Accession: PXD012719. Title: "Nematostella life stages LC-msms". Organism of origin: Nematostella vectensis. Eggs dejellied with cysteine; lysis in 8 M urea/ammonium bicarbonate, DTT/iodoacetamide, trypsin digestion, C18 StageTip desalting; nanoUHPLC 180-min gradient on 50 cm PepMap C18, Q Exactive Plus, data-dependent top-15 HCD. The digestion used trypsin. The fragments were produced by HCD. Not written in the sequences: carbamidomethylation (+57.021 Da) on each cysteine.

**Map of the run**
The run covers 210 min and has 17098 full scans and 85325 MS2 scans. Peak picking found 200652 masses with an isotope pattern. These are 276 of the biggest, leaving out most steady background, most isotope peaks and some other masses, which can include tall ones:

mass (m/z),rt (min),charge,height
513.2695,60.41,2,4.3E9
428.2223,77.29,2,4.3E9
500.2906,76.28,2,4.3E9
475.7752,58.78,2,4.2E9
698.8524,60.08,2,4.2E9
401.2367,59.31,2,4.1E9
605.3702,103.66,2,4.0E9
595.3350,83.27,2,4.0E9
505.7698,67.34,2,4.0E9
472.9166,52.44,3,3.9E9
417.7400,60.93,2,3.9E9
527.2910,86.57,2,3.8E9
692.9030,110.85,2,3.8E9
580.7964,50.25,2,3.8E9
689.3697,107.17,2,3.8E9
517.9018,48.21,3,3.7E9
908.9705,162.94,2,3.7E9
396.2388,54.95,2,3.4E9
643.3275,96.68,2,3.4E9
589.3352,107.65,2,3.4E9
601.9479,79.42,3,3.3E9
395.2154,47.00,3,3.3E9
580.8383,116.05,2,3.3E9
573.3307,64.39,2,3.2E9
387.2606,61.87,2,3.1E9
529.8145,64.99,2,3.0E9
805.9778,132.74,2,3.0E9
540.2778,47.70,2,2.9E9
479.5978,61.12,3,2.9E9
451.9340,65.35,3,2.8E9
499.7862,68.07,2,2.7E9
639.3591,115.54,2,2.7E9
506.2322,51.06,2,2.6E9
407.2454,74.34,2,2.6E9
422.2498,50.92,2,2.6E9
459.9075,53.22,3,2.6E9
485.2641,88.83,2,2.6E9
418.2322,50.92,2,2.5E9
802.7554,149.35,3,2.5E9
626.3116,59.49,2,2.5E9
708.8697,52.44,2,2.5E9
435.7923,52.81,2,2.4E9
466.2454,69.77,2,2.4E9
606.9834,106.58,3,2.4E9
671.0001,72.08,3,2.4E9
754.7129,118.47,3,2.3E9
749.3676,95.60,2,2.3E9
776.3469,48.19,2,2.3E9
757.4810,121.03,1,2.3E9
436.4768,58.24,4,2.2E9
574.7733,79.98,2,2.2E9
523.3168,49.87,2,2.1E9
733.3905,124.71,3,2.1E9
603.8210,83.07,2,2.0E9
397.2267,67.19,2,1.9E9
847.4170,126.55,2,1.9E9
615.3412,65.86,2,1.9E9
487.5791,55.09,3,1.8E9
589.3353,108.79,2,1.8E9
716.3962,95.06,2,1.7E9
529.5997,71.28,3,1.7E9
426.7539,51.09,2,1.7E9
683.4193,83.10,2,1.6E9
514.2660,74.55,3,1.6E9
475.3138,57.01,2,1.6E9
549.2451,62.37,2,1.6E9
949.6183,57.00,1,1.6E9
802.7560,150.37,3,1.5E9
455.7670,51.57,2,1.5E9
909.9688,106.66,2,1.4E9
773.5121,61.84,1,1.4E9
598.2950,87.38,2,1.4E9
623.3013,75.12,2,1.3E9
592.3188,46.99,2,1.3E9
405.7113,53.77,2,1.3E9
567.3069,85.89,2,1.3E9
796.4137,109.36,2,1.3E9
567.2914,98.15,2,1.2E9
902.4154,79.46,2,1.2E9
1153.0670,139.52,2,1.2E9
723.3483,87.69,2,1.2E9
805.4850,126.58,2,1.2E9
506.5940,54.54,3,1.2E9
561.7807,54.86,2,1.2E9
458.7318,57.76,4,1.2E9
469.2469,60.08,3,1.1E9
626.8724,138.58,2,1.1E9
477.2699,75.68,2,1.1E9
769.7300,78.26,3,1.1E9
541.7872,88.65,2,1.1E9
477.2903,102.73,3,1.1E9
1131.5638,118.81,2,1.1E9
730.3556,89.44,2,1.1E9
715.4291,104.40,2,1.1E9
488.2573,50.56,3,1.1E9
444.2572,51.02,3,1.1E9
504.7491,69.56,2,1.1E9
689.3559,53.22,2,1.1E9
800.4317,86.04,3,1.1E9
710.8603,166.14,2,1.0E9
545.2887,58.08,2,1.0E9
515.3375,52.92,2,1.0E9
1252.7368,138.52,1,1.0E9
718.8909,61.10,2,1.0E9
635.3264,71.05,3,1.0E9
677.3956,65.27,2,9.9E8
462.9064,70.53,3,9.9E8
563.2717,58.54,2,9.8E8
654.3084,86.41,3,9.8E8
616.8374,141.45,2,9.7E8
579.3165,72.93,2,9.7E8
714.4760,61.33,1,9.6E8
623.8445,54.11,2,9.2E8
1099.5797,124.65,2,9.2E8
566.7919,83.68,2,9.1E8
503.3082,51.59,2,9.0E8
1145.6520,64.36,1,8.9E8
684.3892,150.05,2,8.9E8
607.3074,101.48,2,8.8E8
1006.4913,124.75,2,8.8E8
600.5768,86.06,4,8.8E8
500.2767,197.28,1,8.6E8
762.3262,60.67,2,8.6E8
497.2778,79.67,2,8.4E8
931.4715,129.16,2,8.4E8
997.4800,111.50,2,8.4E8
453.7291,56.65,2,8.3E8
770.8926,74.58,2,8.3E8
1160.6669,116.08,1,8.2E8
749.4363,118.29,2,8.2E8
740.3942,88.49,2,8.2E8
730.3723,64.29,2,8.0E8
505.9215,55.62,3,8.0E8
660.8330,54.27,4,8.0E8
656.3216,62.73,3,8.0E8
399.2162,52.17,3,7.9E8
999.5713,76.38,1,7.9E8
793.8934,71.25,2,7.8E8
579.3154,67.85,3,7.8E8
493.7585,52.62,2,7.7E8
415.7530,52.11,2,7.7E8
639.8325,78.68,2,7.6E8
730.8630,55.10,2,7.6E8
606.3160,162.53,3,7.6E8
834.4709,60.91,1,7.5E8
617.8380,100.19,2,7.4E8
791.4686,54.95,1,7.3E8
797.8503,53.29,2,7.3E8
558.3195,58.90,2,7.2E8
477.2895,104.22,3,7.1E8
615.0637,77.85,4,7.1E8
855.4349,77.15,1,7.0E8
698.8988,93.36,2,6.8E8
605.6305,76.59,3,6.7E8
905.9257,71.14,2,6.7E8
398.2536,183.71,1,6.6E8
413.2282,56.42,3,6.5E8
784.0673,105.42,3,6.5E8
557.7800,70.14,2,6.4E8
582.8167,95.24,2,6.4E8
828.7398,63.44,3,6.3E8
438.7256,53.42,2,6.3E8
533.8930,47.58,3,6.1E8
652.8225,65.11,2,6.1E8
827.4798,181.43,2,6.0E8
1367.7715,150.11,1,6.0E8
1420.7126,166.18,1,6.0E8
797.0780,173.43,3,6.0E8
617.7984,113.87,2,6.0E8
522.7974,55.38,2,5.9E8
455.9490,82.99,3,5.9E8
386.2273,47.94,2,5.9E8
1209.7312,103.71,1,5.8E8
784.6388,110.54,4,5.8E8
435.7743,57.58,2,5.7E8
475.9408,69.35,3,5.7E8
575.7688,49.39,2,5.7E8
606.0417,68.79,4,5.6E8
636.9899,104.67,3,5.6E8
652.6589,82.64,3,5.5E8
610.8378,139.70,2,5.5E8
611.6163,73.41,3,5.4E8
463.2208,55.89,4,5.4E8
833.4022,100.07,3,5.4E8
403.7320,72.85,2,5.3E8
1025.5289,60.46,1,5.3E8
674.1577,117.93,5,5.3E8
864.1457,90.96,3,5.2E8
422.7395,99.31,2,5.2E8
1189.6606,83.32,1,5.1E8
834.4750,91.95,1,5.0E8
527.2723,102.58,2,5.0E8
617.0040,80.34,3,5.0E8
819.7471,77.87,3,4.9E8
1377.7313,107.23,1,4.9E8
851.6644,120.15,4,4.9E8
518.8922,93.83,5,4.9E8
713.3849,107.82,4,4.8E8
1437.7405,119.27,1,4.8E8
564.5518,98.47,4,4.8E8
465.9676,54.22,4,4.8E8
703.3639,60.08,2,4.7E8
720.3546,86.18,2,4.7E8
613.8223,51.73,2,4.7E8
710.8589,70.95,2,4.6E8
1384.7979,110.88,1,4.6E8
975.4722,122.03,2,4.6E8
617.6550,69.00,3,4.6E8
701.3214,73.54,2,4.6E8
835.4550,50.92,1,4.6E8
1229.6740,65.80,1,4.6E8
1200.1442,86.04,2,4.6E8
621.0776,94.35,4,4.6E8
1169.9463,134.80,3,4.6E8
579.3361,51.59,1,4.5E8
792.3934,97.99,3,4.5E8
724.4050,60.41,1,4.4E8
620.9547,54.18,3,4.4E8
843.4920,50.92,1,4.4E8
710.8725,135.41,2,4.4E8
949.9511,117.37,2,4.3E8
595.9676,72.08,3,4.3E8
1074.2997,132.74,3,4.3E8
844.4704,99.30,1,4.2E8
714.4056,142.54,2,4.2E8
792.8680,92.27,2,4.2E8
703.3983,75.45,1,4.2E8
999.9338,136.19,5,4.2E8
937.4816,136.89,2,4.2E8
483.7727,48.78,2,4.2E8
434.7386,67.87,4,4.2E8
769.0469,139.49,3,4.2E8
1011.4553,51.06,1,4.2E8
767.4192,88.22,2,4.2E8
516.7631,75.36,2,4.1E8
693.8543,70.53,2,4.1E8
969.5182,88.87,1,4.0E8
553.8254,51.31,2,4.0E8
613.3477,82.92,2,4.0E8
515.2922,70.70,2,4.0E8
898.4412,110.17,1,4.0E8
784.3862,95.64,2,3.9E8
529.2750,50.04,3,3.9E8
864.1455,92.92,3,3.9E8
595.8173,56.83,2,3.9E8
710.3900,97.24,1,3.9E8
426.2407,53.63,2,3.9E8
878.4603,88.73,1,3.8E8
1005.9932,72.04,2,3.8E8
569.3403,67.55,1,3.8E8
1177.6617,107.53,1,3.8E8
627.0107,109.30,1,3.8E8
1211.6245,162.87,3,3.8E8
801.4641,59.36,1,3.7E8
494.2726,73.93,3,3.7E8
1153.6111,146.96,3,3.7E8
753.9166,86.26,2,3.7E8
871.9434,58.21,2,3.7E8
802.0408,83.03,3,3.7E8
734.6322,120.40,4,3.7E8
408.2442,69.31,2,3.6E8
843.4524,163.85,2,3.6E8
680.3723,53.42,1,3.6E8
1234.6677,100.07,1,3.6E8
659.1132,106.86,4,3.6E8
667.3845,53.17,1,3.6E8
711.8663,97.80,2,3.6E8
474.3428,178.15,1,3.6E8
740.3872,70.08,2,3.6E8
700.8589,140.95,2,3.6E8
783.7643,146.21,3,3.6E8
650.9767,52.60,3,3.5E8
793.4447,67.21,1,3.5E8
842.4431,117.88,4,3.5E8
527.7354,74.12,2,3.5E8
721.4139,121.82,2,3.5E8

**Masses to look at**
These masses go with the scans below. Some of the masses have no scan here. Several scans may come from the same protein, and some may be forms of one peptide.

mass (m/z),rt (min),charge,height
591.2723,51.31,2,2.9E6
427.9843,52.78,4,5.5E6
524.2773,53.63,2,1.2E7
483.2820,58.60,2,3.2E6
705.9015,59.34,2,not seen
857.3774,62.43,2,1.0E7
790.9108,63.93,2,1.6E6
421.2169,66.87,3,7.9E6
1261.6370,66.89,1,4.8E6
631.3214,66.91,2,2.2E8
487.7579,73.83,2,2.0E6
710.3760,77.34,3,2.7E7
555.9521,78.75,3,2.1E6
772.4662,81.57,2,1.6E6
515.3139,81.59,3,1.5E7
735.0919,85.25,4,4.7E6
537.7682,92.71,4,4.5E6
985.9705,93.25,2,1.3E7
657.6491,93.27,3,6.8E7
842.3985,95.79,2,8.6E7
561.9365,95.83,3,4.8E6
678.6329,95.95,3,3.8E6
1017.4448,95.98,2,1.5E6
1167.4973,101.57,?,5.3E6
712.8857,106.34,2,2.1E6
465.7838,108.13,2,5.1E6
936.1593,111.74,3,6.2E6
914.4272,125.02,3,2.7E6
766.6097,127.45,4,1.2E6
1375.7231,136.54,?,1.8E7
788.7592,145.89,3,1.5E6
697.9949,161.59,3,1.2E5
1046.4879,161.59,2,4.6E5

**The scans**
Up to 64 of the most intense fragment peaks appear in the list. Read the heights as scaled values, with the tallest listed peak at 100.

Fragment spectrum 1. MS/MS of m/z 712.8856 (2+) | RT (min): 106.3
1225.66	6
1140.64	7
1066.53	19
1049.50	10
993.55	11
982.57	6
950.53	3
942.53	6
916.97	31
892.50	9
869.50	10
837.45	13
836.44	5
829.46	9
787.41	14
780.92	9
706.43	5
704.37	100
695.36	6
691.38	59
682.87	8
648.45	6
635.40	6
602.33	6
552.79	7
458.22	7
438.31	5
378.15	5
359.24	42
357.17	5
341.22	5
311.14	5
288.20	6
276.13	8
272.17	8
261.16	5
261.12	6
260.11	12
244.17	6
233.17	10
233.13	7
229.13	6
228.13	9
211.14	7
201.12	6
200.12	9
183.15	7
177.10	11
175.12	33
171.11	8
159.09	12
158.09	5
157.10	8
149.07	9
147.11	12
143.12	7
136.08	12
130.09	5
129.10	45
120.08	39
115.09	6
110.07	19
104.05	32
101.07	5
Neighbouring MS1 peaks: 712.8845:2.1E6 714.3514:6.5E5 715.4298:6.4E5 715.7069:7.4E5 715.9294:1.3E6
Possible sequences:
1. (+43.01)-RQFIYSLDLAR (fairly high, 85%)
Peak assignments:
immonium Q 101.07
immonium F 120.08
immonium Y 136.08
y(1)-NH3 158.09
y(1) 175.12
b(1) 200.12
y(2)-NH3 229.13
b(2)-NH3 311.14
y(3) 359.24
b(3)-NH3 458.22
precursor-NH3^2 704.37
y(7) 837.45
y(8) 950.53
b(8)-NH3 1049.50
b(8) 1066.53
y(10) 1225.66

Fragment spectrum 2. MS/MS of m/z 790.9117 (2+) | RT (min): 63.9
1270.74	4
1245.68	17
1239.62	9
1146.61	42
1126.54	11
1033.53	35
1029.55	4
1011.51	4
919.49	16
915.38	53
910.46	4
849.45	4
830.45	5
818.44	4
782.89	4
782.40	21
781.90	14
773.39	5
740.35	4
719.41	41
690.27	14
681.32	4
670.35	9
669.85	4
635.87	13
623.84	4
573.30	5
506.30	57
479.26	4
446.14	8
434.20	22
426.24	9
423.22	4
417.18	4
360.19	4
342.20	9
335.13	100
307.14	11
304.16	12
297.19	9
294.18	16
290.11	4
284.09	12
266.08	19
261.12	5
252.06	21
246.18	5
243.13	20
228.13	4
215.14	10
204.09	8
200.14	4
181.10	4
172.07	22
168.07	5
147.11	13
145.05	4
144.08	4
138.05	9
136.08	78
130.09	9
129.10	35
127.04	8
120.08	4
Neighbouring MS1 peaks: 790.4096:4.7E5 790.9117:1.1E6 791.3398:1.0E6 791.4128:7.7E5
Possible sequences:
1. ELVLDTTKSDGQFK (high, 99%)
Peak assignments:
immonium F 120.08
y(1)-H2O 129.10
y(1)-NH3 130.09
y(1) 147.11
a(2) 215.14
b(2) 243.13
y(2) 294.18
b(3) 342.20
y(4) 479.26
y(12)^2 669.85
y(6) 681.32
precursor-H2O^2 781.90
precursor-NH3^2 782.40
y(8) 910.46
y(9) 1011.51
y(10) 1126.54
y(11) 1239.62

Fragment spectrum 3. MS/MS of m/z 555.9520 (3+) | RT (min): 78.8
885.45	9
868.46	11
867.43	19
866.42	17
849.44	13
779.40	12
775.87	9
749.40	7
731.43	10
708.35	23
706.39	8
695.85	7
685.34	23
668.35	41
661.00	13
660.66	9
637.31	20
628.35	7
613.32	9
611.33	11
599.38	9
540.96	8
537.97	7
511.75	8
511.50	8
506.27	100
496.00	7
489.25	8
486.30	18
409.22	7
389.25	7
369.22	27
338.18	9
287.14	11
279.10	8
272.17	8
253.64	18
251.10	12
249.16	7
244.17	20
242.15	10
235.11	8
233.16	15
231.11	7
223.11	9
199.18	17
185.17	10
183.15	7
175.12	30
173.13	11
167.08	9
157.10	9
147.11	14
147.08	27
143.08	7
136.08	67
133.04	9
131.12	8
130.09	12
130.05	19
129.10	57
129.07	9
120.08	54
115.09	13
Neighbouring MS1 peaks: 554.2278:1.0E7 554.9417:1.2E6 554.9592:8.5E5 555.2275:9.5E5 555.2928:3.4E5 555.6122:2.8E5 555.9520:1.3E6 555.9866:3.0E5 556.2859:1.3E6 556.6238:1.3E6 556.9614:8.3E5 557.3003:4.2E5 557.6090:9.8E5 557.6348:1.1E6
Possible sequences:
1. EFKLNAPSAAMPYAR (high, 99%)
Peak assignments:
immonium F 120.08
immonium Y 136.08
y(1) 175.12
y(4)^2 253.64
y(3) 409.22
y(4)-NH3 489.25
y(4) 506.27
y(5) 637.31
y(6) 708.35
y(7) 779.40
y(8) 866.42

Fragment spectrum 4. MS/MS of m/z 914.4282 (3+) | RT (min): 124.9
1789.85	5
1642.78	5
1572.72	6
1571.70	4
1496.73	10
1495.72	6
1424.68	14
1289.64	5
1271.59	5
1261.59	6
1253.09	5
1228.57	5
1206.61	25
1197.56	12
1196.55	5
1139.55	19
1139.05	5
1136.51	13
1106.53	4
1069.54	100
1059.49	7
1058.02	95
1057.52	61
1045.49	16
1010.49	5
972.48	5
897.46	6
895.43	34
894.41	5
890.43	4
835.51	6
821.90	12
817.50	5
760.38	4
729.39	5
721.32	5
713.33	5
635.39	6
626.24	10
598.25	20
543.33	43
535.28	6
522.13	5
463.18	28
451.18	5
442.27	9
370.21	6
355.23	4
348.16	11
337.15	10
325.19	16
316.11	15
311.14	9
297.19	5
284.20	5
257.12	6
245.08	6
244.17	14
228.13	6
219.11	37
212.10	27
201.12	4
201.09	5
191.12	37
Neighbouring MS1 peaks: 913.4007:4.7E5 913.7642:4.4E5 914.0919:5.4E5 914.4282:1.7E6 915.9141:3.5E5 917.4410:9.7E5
Possible sequences:
1. FAEDYPNIFFASMHPGWADTPAVR picked at isotope +2 (high, 98%)
Peak assignments:
a(2) 191.12
int(AE) 201.09
int(PN) 212.10
b(2) 219.11
int(NI) 228.13
int(ED) 245.08
int(AED) 316.11
int(PNI) 325.19
b(3) 348.16
y(4) 442.27
b(4) 463.18
y(10)^2 535.28
y(5) 543.33
a(5) 598.25
b(5) 626.24
y(7) 729.39
y(15)^2 821.90
y(16)^2 895.43
y(8)-H2O 897.46
y(9) 972.48
y(19)^2 1057.52
y(19)^2 M+1 1058.02
y(10) 1069.54
y(20)^2 1139.05
y(20)^2 M+1 1139.55
y(21)^2 1196.55
y(11) 1206.61
y(13) 1424.68
y(14) 1495.72
y(14) M+1 1496.73
y(15) 1642.78
y(16) 1789.85

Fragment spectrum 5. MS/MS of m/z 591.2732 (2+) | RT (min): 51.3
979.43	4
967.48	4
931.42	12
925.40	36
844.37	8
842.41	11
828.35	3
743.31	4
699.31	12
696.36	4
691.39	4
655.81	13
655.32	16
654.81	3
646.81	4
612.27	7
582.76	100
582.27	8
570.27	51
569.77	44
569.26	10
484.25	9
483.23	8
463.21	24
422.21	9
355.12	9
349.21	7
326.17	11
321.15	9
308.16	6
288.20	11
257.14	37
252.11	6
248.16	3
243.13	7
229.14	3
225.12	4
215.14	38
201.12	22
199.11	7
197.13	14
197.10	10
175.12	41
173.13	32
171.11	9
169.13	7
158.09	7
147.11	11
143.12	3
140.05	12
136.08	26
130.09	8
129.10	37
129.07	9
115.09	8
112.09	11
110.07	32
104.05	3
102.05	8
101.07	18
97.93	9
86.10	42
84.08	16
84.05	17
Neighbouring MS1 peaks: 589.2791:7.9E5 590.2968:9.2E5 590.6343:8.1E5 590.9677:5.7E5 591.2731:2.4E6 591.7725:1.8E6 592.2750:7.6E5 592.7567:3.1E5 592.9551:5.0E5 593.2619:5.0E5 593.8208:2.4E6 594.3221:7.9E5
Possible sequences:
1. (+43.01)-GRPEEMTYR (medium, 75%)
Peak assignments:
immonium E-H2O 84.05
immonium E 102.05
immonium M 104.05
immonium R-NH3 112.09
immonium Y 136.08
y(1)-NH3 158.09
y(1) 175.12
a(2) 229.14
b(2) 257.14
y(2)-NH3 321.15
y(3)-NH3 422.21
y(7)^2 463.21
b(4) 483.23
y(4) 570.27
precursor-H2O^2 582.27
precursor-NH3^2 582.76
b(5) 612.27
y(5) 699.31
b(6) 743.31
y(6) 828.35
b(7) 844.37
y(7) 925.40

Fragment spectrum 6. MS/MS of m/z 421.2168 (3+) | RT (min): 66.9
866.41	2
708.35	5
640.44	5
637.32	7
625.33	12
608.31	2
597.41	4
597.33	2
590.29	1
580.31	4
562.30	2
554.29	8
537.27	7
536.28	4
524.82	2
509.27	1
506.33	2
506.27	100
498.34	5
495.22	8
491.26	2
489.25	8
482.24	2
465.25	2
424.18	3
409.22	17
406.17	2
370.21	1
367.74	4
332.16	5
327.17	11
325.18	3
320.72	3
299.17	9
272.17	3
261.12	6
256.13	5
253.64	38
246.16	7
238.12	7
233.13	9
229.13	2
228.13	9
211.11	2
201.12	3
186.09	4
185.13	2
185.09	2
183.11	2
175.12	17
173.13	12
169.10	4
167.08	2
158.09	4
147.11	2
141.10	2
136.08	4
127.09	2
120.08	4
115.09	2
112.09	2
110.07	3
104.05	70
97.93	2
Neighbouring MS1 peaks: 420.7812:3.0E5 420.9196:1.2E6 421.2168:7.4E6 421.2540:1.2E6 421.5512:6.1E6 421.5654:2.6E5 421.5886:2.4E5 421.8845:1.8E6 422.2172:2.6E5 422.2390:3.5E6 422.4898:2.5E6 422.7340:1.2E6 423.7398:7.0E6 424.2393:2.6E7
Compared with scan 3, the neutral mass is about 404.21 Da lighter. Recurring here: scan 3's y(1), y(3), y(4), y(4)^2, y(5), y(6) and y(8).
Possible sequences:
1. LNAPSAAMPYAR (high, 99%)
Peak assignments:
immonium M 104.05
immonium R-NH3 112.09
immonium Y 136.08
int(AP-CO) 141.10
y(1)-NH3 158.09
int(PS-H2O) 167.08
int(AP) 169.10
y(1) 175.12
int(PS) 185.09
int(NA) 186.09
b(2)-NH3 211.11
b(2) 228.13
y(2)-NH3 229.13
int(PY-CO) 233.13
int(APS-H2O) 238.12
y(2) 246.16
y(4)^2 253.64
int(APS) 256.13
int(PY) 261.12
b(3) 299.17
int(APSA) 327.17
int(PYA) 332.16
y(3) 409.22
b(5)-H2O 465.25
y(9)^2 482.24
y(4)-NH3 489.25
y(4) 506.27
b(6)-H2O 536.28
b(6)-NH3 537.27
b(6) 554.29
b(7)-NH3 608.31
b(7) 625.33
y(5) 637.32
y(6) 708.35
y(8) 866.41

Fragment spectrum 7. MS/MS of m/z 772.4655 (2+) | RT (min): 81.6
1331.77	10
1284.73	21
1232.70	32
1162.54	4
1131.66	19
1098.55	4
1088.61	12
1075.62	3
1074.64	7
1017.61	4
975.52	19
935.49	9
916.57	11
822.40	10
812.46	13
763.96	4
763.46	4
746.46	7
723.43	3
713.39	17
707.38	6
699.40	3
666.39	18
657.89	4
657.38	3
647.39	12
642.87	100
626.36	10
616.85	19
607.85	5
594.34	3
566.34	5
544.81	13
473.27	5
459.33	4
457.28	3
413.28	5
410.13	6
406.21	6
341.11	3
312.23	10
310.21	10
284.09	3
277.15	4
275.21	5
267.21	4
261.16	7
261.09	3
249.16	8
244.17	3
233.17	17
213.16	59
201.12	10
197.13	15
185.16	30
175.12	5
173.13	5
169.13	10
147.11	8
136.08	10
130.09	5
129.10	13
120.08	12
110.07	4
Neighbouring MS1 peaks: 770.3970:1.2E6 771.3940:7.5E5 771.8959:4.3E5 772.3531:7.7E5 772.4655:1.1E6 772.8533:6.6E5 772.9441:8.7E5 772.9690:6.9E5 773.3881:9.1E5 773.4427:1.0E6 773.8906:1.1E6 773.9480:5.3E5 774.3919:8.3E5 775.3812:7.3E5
Possible sequences:
1. VLVTGGTGLVGMALKK (high, 99%)
Peak assignments:
y(1)-H2O 129.10
y(1)-NH3 130.09
y(1) 147.11
int(VT-CO) 173.13
a(2) 185.16
int(VT) 201.12
b(2) 213.16
y(2) 275.21
b(3) 312.23
b(4) 413.28
y(4) 459.33
y(12)^2 566.34
y(13)-H2O^2 607.85
y(13)^2 616.85
y(6) 647.39
y(14)-H2O^2 657.38
y(14)-H2O^2 M+1 657.89
y(14)^2 666.39
y(7) 746.46
precursor-H2O^2 763.46
precursor-H2O^2 M+1 763.96
y(9) 916.57
y(10) 1017.61
y(11) 1074.64
y(12) 1131.66
y(13) 1232.70
y(14) 1331.77

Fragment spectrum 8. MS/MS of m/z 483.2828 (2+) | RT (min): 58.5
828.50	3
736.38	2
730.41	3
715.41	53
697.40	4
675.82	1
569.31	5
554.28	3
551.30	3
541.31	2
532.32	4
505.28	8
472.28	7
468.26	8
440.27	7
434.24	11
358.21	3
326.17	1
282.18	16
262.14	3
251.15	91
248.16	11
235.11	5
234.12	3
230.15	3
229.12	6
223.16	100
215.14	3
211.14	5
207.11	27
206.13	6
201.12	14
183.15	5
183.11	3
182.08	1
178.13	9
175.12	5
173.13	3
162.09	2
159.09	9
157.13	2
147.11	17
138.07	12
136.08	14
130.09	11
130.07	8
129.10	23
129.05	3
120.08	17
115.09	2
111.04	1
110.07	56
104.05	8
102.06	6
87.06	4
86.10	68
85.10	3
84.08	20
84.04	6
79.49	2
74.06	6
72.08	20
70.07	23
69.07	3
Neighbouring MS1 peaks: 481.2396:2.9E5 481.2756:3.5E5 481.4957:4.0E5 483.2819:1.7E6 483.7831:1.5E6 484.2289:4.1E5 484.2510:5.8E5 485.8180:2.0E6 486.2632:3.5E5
Possible sequences:
1. HLPLAWTK (high, 99%)
Peak assignments:
immonium P 70.07
immonium T 74.06
immonium K-NH3 84.08
immonium L/I 86.10
immonium H 110.07
y(1)-H2O 129.10
y(1)-NH3 130.09
y(1) 147.11
immonium W 159.09
int(LP-CO) 183.15
int(LP) 211.14
a(2) 223.16
y(2)-H2O 230.15
y(2) 248.16
b(2) 251.15
int(PLA) 282.18
y(6)^2 358.21
y(3) 434.24
int(PLAW) 468.26
y(4) 505.28
b(5) 532.32
int(PLAWT) 569.31
y(6)-H2O 697.40
y(6) 715.41
y(7) 828.50

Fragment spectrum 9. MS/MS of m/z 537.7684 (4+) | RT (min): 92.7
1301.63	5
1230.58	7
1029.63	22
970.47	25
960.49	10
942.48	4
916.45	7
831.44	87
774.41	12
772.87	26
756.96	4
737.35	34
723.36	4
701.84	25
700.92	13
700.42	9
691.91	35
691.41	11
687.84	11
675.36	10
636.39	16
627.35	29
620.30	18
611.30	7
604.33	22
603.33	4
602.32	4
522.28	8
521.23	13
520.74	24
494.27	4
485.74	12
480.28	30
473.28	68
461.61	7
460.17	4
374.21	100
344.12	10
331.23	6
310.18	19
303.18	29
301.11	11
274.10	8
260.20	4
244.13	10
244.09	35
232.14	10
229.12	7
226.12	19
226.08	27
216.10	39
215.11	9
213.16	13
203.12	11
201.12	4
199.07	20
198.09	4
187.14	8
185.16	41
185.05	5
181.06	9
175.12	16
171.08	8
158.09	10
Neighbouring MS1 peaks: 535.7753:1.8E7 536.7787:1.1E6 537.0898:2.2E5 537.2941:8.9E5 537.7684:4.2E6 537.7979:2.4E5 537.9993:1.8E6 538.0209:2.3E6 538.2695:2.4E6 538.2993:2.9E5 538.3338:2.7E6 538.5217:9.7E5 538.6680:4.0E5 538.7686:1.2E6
Possible sequences:
1. DKPMLSSHLTEYAAMVAAGR (high, 99%)
Peak assignments:
y(1)-NH3 158.09
y(1) 175.12
y(2)-NH3 215.11
b(2)-H2O 226.12
y(2) 232.14
b(2) 244.13
y(3) 303.18
y(4) 374.21
y(5) 473.28
y(6) 604.33
b(11)-H2O^2 611.30
b(11)^2 620.30
y(7) 675.36
b(12)^2 701.84
b(13)^2 737.35
b(14)^2 772.87

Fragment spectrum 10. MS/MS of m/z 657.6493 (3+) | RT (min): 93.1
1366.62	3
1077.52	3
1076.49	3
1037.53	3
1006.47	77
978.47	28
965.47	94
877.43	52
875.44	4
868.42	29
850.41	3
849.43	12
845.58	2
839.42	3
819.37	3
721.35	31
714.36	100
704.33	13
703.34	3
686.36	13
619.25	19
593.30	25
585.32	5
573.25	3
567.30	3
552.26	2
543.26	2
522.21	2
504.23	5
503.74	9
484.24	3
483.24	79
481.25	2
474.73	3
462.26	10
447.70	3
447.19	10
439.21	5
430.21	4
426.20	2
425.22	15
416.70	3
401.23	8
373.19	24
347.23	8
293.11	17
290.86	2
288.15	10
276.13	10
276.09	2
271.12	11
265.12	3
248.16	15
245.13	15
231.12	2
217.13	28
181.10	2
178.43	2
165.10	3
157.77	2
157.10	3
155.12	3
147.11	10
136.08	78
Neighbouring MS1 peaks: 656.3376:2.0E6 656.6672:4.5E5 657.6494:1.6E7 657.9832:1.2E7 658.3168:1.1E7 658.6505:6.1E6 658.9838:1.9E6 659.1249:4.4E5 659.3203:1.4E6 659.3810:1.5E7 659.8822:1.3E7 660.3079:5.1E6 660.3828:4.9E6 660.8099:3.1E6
Possible sequences:
1. MRLPSEYEPFQMDVTK (high, 99%)
Peak assignments:
immonium Y 136.08
y(1) 147.11
int(PF-CO) 217.13
int(PF) 245.13
y(2) 248.16
int(EY-CO) 265.12
b(2)-NH3 271.12
int(FQ) 276.13
b(2) 288.15
int(EY) 293.11
y(3) 347.23
int(PFQ) 373.19
b(3) 401.23
y(7)-NH3^2 426.20
b(7)-H2O^2 430.21
b(7)^2 439.21
int(MDVT) 447.19
y(4) 462.26
y(8)-NH3^2 474.73
y(8)^2 483.24
b(8)^2 503.74
b(9)-H2O^2 543.26
b(9)^2 552.26
b(5)-H2O 567.30
b(5) 585.32
y(5) 593.30
int(PFQMD) 619.25
a(6) 686.36
y(6)-H2O 703.34
y(6)-NH3 704.33
b(6) 714.36
y(6) 721.35
a(7) 849.43
y(7)-H2O 850.41
y(7) 868.42
b(7) 877.43
y(8) 965.47
a(8) 978.47
b(8) 1006.47

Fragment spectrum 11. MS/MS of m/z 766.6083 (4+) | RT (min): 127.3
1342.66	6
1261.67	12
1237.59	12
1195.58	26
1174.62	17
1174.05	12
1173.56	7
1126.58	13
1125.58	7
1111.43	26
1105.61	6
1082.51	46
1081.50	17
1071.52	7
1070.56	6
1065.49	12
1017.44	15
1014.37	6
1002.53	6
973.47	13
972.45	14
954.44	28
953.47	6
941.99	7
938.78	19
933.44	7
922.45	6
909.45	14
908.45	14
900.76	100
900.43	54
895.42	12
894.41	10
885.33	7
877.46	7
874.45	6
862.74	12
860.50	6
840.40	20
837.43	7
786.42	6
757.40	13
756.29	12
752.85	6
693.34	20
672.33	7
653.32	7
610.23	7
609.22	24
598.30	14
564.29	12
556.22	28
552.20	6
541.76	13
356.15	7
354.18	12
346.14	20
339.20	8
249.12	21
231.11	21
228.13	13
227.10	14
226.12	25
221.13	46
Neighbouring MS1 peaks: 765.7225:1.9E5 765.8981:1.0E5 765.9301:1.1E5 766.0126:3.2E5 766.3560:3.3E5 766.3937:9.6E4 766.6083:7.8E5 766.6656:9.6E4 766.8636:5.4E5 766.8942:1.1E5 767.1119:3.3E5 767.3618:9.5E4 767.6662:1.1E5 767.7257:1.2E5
Possible sequences:
1. FTDPQQAIKESCEWFLQNFETCRK picked at isotope +1 (fairly high, 95%)
Peak assignments:
a(2) 221.13
int(PQ) 226.12
b(2)-H2O 231.11
b(2) 249.12
b(3)-H2O 346.14
int(PQQ) 354.18
y(8)^2 541.76
y(4) 564.29
y(9)^2 598.30
y(5) 693.34
y(6) 840.40
y(21)^3 900.43
y(21)^3 M+1 900.76
y(22)^3 938.78
y(7) 954.44
y(23)^3 972.45
y(15)^2 1017.44
y(8)-NH3 1065.49
y(16)^2 1081.50
y(8) 1082.51
y(18)^2 1173.56
y(9) 1195.58
y(19)^2 1237.59
y(10) 1342.66

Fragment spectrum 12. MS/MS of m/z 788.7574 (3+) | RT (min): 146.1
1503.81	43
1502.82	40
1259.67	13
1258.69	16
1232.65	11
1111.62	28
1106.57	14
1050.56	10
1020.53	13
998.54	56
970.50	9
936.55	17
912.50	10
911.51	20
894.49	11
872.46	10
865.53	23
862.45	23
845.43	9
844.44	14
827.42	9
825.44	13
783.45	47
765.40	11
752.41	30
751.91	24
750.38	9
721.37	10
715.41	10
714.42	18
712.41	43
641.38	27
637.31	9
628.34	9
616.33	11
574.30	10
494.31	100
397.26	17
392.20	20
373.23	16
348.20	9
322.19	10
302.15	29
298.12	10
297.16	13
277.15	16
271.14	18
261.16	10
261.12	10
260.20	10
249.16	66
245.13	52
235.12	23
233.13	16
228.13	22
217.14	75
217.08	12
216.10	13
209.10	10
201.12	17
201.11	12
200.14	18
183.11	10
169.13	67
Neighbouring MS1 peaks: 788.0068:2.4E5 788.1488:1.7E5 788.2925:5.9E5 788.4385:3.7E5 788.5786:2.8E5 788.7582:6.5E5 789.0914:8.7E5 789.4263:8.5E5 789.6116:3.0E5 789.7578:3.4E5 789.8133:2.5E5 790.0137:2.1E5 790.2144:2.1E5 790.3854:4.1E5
Possible sequences:
1. LMGVNLSFPFFLSQAAFPHLK (high, 99%)
Peak assignments:
int(LS-H2O) 183.11
int(NL-CO) 200.14
int(LS) 201.12
int(SQ) 216.10
a(2) 217.14
int(NL) 228.13
int(PH) 235.12
b(2) 245.13
y(2) 260.20
int(FL) 261.16
int(GVN) 271.14
b(3) 302.15
y(6)-NH3^2 348.20
int(FPF) 392.20
y(3) 397.26
y(4) 494.31
y(5) 641.38
y(6) 712.41
y(13)^2 751.91
y(13)^2 M+1 752.41
y(7) 783.45
y(14)^2 825.44
b(8)-H2O 844.44
b(8) 862.45
y(8)-NH3 894.49
y(8) 911.51
y(9) 998.54
b(10) 1106.57
y(10) 1111.62
y(11) 1258.69
y(13) 1502.82
y(13) M+1 1503.81

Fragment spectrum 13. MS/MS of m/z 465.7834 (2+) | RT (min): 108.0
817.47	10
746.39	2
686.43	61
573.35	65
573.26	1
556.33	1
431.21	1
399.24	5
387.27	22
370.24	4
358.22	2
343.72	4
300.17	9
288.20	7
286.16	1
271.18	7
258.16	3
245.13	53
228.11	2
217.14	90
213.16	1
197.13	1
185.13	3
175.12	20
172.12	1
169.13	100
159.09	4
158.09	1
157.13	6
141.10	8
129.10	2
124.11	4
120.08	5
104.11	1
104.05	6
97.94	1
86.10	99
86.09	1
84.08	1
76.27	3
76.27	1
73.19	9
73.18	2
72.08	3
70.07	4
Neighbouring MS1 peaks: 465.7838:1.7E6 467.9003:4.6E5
Possible sequences:
1. LMIWVLR (high, 99%)
Peak assignments:
immonium V 72.08
immonium L/I 86.10
immonium M 104.05
y(1)-NH3 158.09
immonium W 159.09
y(1) 175.12
int(VL) 213.16
a(2) 217.14
b(2) 245.13
int(WV-CO) 258.16
y(2)-NH3 271.18
int(WV) 286.16
y(2) 288.20
int(IW) 300.17
y(5)^2 343.72
b(3) 358.22
y(3)-NH3 370.24
y(3) 387.27
int(IWV) 399.24
int(MIW) 431.21
y(4)-NH3 556.33
y(4) 573.35
y(5) 686.43
y(6) 817.47

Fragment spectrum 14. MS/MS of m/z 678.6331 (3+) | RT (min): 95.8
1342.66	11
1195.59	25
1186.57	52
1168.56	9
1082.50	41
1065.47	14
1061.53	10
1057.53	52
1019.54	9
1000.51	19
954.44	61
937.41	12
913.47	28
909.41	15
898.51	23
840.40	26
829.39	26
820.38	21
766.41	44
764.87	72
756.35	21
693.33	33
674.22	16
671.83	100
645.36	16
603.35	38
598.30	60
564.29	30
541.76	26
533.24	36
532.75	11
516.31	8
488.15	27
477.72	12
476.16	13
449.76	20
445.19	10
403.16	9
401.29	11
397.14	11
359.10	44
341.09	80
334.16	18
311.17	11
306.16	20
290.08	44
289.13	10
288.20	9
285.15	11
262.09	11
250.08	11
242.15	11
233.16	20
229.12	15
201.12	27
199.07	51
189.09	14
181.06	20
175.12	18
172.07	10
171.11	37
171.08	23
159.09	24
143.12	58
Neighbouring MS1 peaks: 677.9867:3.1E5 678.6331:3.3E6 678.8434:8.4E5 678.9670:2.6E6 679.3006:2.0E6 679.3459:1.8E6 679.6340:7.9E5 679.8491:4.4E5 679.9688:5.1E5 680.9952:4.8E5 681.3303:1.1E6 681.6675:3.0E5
Possible sequences:
1. ESCEWFLQNFETCRK (high, 99%)
Peak assignments:
immonium W 159.09
a(2) 189.09
b(2)-H2O 199.07
int(LQ) 242.15
int(TC) 262.09
int(CE) 290.08
int(WF-CO) 306.16
int(WF) 334.16
b(3)-H2O 359.10
int(CEW) 476.16
y(7)^2 477.72
b(4)-H2O 488.15
y(8)-H2O^2 532.75
y(8)-NH3^2 533.24
y(8)^2 541.76
y(4) 564.29
y(9)^2 598.30
y(10)^2 671.83
b(5)-H2O 674.22
y(5) 693.33
y(11)-NH3^2 756.35
y(11)^2 764.87
y(12)-H2O^2 820.38
y(12)^2 829.39
y(6) 840.40
y(13)^2 909.41
y(7)-NH3 937.41
y(7) 954.44
y(8)-NH3 1065.47
y(8) 1082.50
y(9) 1195.59
y(10) 1342.66

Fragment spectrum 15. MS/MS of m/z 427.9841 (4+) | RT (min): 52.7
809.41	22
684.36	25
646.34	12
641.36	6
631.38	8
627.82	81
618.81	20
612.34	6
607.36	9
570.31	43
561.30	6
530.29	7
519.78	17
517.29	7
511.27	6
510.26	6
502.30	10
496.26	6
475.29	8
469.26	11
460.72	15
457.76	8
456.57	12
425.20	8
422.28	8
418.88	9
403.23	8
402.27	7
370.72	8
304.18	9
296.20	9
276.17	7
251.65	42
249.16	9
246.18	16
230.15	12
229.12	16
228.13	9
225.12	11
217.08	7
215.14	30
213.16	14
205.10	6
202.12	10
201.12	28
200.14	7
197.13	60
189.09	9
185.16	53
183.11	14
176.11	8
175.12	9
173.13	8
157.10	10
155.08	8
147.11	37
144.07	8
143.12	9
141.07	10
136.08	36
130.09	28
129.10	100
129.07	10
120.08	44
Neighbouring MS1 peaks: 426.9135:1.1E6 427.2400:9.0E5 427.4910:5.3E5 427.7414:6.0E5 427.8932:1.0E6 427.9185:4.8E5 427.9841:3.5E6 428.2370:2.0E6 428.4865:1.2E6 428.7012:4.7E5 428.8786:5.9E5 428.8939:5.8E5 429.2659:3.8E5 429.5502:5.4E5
Compared with scan 2, the neutral mass is about 128.10 Da heavier. The peaks in common include scan 2's y(1). Shifted by that mass: scan 2's y(2) to 422.28 (y(3) here), y(4) to 607.36 (y(5) here), y(6) to 809.41 (y(7) here).
Possible sequences:
1. ELVLDTTKSDGQFKK (high, 99%)
Peak assignments:
immonium F 120.08
y(1)-H2O 129.10
y(1)-NH3 130.09
y(1) 147.11
a(2) 215.14
b(2)-H2O 225.12
y(5)^2 304.18
y(11)^3 418.88
y(3) 422.28
y(12)^3 456.57
y(8)^2 469.26
y(9)-NH3^2 511.27
y(9)^2 519.78
y(10)-H2O^2 561.30
b(5) 570.31
y(5) 607.36
y(11)-H2O^2 618.81
y(11)^2 627.82
y(12)^2 684.36
y(7) 809.41

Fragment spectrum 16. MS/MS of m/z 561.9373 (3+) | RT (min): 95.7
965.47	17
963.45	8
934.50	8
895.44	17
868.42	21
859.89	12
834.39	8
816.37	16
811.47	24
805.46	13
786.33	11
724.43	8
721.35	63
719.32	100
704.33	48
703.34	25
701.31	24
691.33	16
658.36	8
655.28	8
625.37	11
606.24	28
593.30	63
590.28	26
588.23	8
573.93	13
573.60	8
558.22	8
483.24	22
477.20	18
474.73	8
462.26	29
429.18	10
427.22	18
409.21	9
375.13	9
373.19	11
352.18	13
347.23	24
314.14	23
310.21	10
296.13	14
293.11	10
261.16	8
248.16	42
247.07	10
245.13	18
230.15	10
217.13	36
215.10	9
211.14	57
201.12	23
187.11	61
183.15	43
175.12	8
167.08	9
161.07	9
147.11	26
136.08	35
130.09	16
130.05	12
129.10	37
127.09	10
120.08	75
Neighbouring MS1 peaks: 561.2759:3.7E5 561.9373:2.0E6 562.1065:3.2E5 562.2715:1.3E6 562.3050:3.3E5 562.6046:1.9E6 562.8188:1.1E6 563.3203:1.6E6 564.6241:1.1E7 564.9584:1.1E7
Compared with scan 10, this peptide measures about 287.14 Da lighter. The peaks in common include scan 10's y(2), y(3), y(4), y(5), y(6), y(7), y(8) and y(8)^2. Moved by the same mass: scan 10's b(6) to 427.22 (b(4) here), b(7) to 590.28 (b(5) here), b(8) to 719.32 (b(6) here).
Possible sequences:
1. LPSEYEPFQMDVTK (high, 98%)
Peak assignments:
immonium F 120.08
y(1)-H2O 129.10
y(1)-NH3 130.09
immonium Y 136.08
y(1) 147.11
a(2) 183.15
int(DV-CO) 187.11
int(VT) 201.12
b(2) 211.14
int(DV) 215.10
int(PF-CO) 217.13
y(2)-H2O 230.15
int(PF) 245.13
int(MD) 247.07
y(2) 248.16
int(EY) 293.11
int(PSE-H2O) 296.13
int(PSE) 314.14
y(3) 347.23
y(6)-H2O^2 352.18
int(PFQ) 373.19
int(QMD) 375.13
b(4)-H2O 409.21
b(4) 427.22
y(4) 462.26
y(8)-NH3^2 474.73
int(PSEY) 477.20
y(8)^2 483.24
b(5) 590.28
y(5) 593.30
int(PSEYE) 606.24
a(6) 691.33
b(6)-H2O 701.31
y(6)-H2O 703.34
y(6)-NH3 704.33
b(6) 719.32
y(6) 721.35
b(7) 816.37
y(7) 868.42
b(8) 963.45
y(8) 965.47

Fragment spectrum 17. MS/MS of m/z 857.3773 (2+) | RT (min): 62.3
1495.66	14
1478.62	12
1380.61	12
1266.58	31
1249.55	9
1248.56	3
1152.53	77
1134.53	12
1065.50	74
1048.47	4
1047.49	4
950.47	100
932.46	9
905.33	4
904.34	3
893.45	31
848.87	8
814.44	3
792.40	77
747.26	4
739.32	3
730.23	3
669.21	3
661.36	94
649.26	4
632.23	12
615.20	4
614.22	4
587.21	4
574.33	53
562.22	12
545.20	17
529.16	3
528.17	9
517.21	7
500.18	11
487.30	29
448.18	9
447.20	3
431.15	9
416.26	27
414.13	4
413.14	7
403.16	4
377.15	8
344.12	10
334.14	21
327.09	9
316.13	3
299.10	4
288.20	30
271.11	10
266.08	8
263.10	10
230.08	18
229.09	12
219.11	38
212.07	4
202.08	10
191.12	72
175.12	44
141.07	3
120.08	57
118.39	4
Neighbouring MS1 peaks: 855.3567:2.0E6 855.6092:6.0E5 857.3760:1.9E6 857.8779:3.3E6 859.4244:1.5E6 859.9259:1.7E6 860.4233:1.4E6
Possible sequences:
1. AFDNNSDGTMSSAQLR (high, 99%)
Peak assignments:
immonium F 120.08
y(1) 175.12
a(2) 191.12
int(NS) 202.08
b(2) 219.11
int(NN) 229.09
int(DN) 230.08
int(FD) 263.10
y(2) 288.20
b(3)-H2O 316.13
b(3) 334.14
int(DNN) 344.12
int(FDN) 377.15
y(3) 416.26
b(4)-NH3 431.15
b(4) 448.18
y(4) 487.30
b(5)-NH3 545.20
b(5) 562.22
y(5) 574.33
b(6)-NH3 632.23
b(6) 649.26
y(6) 661.36
y(14)-H2O^2 739.32
b(7)-NH3 747.26
y(7) 792.40
precursor-NH3^2 848.87
y(8) 893.45
b(9)-H2O 904.34
b(9)-NH3 905.33
y(9)-H2O 932.46
y(9) 950.47
y(10)-H2O 1047.49
y(10)-NH3 1048.47
y(10) 1065.50
y(11)-H2O 1134.53
y(11) 1152.53
y(12)-H2O 1248.56
y(12)-NH3 1249.55
y(12) 1266.58
y(13) 1380.61
y(14)-NH3 1478.62

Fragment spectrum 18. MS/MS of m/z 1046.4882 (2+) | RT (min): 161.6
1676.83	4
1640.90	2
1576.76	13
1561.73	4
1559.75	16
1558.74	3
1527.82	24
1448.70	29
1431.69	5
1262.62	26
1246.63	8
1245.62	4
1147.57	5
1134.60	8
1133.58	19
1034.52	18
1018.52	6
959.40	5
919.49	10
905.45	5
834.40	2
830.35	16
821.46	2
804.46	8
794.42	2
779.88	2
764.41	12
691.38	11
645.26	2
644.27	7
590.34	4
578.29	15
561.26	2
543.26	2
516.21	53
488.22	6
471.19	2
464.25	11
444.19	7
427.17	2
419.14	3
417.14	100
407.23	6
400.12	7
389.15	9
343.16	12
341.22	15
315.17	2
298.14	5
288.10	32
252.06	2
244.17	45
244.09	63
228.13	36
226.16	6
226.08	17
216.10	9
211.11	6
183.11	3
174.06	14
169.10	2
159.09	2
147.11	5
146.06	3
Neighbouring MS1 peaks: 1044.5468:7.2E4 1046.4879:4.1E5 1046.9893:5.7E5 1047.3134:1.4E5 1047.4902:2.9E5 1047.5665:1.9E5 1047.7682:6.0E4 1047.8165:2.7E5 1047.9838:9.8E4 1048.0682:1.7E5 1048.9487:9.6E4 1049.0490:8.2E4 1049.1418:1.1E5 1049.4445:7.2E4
Possible sequences:
1. (+42.01)-MNEVQWEVDDLLNGYPK (high, 99%)
Peak assignments:
a(1) 146.06
y(1) 147.11
immonium W 159.09
b(1) 174.06
int(NE-CO) 216.10
int(NE-H2O) 226.08
y(2)-H2O 226.16
int(VQ) 228.13
int(NE) 244.09
y(2) 244.17
b(2) 288.10
int(LLN) 341.22
int(NEV) 343.16
a(3) 389.15
b(3)-NH3 400.12
y(3) 407.23
b(3) 417.14
int(QWE) 444.19
y(4) 464.25
a(4) 488.22
b(4) 516.21
y(5)-NH3 561.26
y(5) 578.29
b(5) 644.27
y(6) 691.38
y(13)-H2O^2 779.88
y(7) 804.46
b(6) 830.35
y(8) 919.49
b(7) 959.40
y(9) 1034.52
y(10) 1133.58
y(11) 1262.62
y(12) 1448.70
y(13)-H2O 1558.74
y(13)-NH3 1559.75
y(13) 1576.76

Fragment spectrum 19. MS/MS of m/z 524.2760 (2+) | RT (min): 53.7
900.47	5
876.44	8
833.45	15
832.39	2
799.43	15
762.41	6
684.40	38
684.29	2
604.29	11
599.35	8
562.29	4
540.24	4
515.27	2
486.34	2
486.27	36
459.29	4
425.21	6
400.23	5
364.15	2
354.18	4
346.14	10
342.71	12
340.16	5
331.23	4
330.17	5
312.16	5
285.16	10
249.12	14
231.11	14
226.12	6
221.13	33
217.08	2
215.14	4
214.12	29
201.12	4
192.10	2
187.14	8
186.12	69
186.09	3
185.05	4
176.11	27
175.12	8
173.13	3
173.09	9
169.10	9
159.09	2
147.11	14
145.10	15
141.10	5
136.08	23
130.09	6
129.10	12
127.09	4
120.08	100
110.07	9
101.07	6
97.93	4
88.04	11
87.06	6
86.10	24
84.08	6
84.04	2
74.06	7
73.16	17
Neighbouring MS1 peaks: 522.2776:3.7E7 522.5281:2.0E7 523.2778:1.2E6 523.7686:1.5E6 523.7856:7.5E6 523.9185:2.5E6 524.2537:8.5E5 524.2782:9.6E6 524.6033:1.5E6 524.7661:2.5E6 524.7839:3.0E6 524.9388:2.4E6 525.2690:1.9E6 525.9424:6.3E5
Possible sequences:
1. FTDPQQAIK (high, 99%)
Peak assignments:
immonium T 74.06
immonium Q-NH3 84.04
immonium K-NH3 84.08
immonium L/I 86.10
immonium D 88.04
immonium Q 101.07
immonium F 120.08
y(1)-H2O 129.10
y(1)-NH3 130.09
y(1) 147.11
int(TD) 217.08
a(2) 221.13
int(PQ) 226.12
b(2)-H2O 231.11
b(2) 249.12
y(3) 331.23
y(6)^2 342.71
b(3)-H2O 346.14
int(PQQ) 354.18
b(3) 364.15
int(PQQA) 425.21
y(4) 459.29
precursor-H2O^2 515.27
y(6) 684.40
y(7) 799.43
y(8) 900.47

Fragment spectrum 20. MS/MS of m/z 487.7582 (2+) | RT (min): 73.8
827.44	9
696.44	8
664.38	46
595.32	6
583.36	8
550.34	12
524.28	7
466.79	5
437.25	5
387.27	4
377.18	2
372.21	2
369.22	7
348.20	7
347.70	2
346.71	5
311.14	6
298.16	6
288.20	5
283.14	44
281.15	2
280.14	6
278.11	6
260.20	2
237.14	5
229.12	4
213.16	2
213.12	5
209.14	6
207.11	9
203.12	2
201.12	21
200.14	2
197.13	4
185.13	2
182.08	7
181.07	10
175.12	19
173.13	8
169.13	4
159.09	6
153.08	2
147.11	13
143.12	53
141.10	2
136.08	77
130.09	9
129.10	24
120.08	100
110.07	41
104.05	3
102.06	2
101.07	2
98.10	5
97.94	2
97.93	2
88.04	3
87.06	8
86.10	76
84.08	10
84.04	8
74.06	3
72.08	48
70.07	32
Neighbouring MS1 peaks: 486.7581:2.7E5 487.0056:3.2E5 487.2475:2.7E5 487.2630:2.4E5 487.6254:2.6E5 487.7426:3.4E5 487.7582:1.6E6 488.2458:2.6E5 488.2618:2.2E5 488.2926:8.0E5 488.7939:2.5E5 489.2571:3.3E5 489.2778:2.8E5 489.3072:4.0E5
Possible sequences:
1. FYNYVLR (high, 99%)
Peak assignments:
immonium V 72.08
immonium L/I 86.10
immonium N 87.06
immonium F 120.08
immonium Y 136.08
y(1) 175.12
int(VL) 213.16
int(YN) 278.11
a(2) 283.14
y(2) 288.20
b(2) 311.14
int(NYV) 377.18
y(3) 387.27
y(4) 550.34
y(5) 664.38
y(6) 827.44

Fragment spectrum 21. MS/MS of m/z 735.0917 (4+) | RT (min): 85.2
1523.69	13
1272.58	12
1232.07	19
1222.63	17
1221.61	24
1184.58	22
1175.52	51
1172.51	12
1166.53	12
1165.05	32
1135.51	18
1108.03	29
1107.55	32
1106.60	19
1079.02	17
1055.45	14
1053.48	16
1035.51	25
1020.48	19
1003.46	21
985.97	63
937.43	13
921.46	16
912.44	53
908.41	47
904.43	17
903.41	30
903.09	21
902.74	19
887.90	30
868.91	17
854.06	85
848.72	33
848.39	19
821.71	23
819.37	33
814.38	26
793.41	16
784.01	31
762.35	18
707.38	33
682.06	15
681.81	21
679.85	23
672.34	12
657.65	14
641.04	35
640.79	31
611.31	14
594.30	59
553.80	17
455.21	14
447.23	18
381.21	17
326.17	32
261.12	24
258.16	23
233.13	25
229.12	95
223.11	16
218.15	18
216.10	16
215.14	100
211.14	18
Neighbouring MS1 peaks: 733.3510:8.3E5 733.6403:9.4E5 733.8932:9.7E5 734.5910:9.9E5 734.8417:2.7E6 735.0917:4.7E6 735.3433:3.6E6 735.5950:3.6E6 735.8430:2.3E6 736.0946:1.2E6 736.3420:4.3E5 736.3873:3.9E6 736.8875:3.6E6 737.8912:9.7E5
Possible sequences:
1. TIYPIDETMVHNGPPHDSNFGYAYAK (high, 99%)
Peak assignments:
b(2) 215.14
y(2) 218.15
int(PID) 326.17
y(3) 381.21
int(PIDE) 455.21
y(23)^4 640.79
y(23)^4 M+1 641.04
y(6) 672.34
y(14)^2 762.35
y(21)^3 784.01
y(15)^2 819.37
y(22)^3 821.71
y(23)^3 854.06
y(16)^2 887.90
y(24)^3 908.41
y(17)^2 937.43
y(9)-NH3 1003.46
y(9) 1020.48
y(19)^2 1053.48
y(10) 1135.51
y(21)^2 1175.52
y(22)^2 1232.07
y(11) 1272.58
y(14) 1523.69

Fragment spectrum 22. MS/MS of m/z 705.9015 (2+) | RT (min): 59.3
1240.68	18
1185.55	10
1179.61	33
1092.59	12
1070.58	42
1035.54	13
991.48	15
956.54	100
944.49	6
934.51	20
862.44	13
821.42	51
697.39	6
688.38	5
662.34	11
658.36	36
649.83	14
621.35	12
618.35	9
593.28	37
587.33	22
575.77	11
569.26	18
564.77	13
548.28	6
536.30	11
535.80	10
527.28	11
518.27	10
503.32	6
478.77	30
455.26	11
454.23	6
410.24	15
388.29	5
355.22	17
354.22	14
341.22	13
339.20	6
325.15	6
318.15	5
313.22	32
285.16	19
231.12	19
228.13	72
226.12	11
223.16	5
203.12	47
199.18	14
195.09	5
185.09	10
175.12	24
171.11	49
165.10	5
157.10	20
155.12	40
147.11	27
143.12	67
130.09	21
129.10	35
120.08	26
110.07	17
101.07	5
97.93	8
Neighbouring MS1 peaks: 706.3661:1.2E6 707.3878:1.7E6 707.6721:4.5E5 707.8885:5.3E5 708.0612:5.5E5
Possible sequences:
1. AVGLNPQIDDIKK (high, 99%)
Peak assignments:
immonium Q 101.07
y(1)-H2O 129.10
y(1)-NH3 130.09
a(2) 143.12
y(1) 147.11
b(2) 171.11
b(3) 228.13
int(GLN) 285.16
a(4) 313.22
int(PQI) 339.20
b(4) 341.22
y(3) 388.29
int(PQID) 454.23
b(5) 455.26
y(8)^2 478.77
y(4) 503.32
y(9)-NH3^2 527.28
y(9)^2 535.80
y(9)^2 M+1 536.30
int(PQIDD) 569.26
y(5) 618.35
precursor-NH3^2 697.39
y(8) 956.54
y(9) 1070.58
y(11) 1240.68

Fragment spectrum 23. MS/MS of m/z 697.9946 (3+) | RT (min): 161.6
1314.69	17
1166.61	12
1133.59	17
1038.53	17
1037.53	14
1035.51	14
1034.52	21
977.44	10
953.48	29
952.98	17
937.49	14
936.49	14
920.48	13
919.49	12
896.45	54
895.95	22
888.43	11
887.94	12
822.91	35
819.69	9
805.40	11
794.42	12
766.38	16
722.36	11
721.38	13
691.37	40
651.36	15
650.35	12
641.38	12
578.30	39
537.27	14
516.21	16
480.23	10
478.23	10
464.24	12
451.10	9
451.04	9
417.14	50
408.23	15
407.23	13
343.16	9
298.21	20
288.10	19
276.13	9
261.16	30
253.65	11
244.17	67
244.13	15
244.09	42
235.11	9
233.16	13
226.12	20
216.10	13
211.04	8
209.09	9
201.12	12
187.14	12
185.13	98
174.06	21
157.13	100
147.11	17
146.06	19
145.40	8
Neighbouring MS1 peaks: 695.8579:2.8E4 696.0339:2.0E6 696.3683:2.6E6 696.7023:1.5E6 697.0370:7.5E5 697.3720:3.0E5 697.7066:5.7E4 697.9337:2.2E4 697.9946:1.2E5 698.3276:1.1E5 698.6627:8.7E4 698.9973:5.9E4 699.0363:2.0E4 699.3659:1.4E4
The same neutral mass as scan 18, at another charge and at about the same time. Recurring here: scan 18's y(2), y(3), y(4), y(5), y(6), y(8), y(9) and y(10).
Possible sequences:
1. (+42.01)-MNEVQWEVDDLLNGYPK (high, 99%)
Peak assignments:
a(1) 146.06
y(1) 147.11
b(1) 174.06
y(2) 244.17
b(2) 288.10
int(NEV) 343.16
y(3) 407.23
b(3) 417.14
y(4) 464.24
b(4) 516.21
y(5) 578.30
y(6) 691.37
y(8) 919.49
y(9) 1034.52
y(10) 1133.59

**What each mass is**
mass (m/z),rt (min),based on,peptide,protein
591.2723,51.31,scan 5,(+43.01)-GRPEEMTYR (uncertain),"Angiotensin-converting enzyme (A7RVF2), if the peptide is right"
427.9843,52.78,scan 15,ELVLDTTKSDGQFKK,GDP-L-fucose synthase (A7SMS4)
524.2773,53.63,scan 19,FTDPQQAIK,GDP-L-fucose synthase (A7SMS4)
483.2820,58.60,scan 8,HLPLAWTK,Dehydrogenase/reductase SDR family member 12 (A7SAC3)
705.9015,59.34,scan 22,AVGLNPQIDDIKK,EF-hand domain-containing protein (A7RMQ1)
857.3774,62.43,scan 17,AFDNNSDGTMSSAQLR,EF-hand domain-containing protein (A7RMQ1)
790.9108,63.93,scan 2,ELVLDTTKSDGQFK,GDP-L-fucose synthase (A7SMS4)
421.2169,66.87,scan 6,LNAPSAAMPYAR,Angiotensin-converting enzyme (A7RVF2)
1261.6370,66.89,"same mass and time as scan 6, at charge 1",LNAPSAAMPYAR,Angiotensin-converting enzyme (A7RVF2)
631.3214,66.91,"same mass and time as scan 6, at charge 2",LNAPSAAMPYAR,Angiotensin-converting enzyme (A7RVF2)
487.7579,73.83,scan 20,FYNYVLR,Sulfatase N-terminal domain-containing protein (A7SQ38)
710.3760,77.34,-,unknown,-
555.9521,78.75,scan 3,EFKLNAPSAAMPYAR,Angiotensin-converting enzyme (A7RVF2)
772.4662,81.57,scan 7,VLVTGGTGLVGMALKK,GDP-L-fucose synthase (A7SMS4)
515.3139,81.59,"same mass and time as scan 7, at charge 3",VLVTGGTGLVGMALKK,GDP-L-fucose synthase (A7SMS4)
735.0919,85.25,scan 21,TIYPIDETMVHNGPPHDSNFGYAYAK,GDP-L-fucose synthase (A7SMS4)
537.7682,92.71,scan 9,DKPMLSSHLTEYAAMVAAGR,Angiotensin-converting enzyme (A7RVF2)
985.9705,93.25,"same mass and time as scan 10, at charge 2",MRLPSEYEPFQMDVTK,Angiotensin-converting enzyme (A7RVF2)
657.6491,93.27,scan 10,MRLPSEYEPFQMDVTK,Angiotensin-converting enzyme (A7RVF2)
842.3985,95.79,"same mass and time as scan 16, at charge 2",LPSEYEPFQMDVTK,Angiotensin-converting enzyme (A7RVF2)
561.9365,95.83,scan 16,LPSEYEPFQMDVTK,Angiotensin-converting enzyme (A7RVF2)
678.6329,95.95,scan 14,ESCEWFLQNFETCRK,GDP-L-fucose synthase (A7SMS4)
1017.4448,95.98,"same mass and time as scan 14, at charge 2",ESCEWFLQNFETCRK,GDP-L-fucose synthase (A7SMS4)
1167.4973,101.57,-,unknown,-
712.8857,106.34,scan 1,(+43.01)-RQFIYSLDLAR,GDP-L-fucose synthase (A7SMS4)
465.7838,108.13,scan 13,LMIWVLR,GDP-L-fucose synthase (A7SMS4)
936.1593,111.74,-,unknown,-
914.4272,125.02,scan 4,FAEDYPNIFFASMHPGWADTPAVR picked at isotope +2,Dehydrogenase/reductase SDR family member 12 (A7SAC3)
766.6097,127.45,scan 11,FTDPQQAIKESCEWFLQNFETCRK picked at isotope +1,GDP-L-fucose synthase (A7SMS4)
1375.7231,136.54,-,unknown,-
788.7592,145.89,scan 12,LMGVNLSFPFFLSQAAFPHLK,Pteridine reductase (A7RWI1)
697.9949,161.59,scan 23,(+42.01)-MNEVQWEVDDLLNGYPK,Pteridine reductase (A7RWI1)
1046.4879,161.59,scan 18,(+42.01)-MNEVQWEVDDLLNGYPK,Pteridine reductase (A7RWI1)

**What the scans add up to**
- Scans 1, 2, 7, 11, 13, 14, 15, 19 and 21: 9 peptides of GDP-L-fucose synthase (NEMVEDRAFT_v1g124032, A7SMS4). These scans cover residues 20-35, 132-157, 225-242, 278-292 and 308-331 of its 331 residues.
- Scans 3, 6, 9, 10 and 16: 5 peptides of Angiotensin-converting enzyme (NEMVEDRAFT_v1g240958, A7RVF2). These scans cover residues 55-69, 83-102 and 143-158 of its 372 residues. Scan 5 may belong here too.
- Scans 4 and 8: 2 peptides of Dehydrogenase/reductase SDR family member 12 (NEMVEDRAFT_v1g187531, A7SAC3). These scans cover residues 218-241 and 292-299 of its 323 residues.
- Scans 12, 18 and 23: 2 peptides of Pteridine reductase (NEMVEDRAFT_v1g203195, A7RWI1). These scans cover residues 1-17 and 427-447 of its 560 residues.
- Scans 17 and 22: 2 peptides of EF-hand domain-containing protein (NEMVEDRAFT_v1g160631, A7RMQ1). These scans cover residues 38-50 and 89-104 of its 144 residues.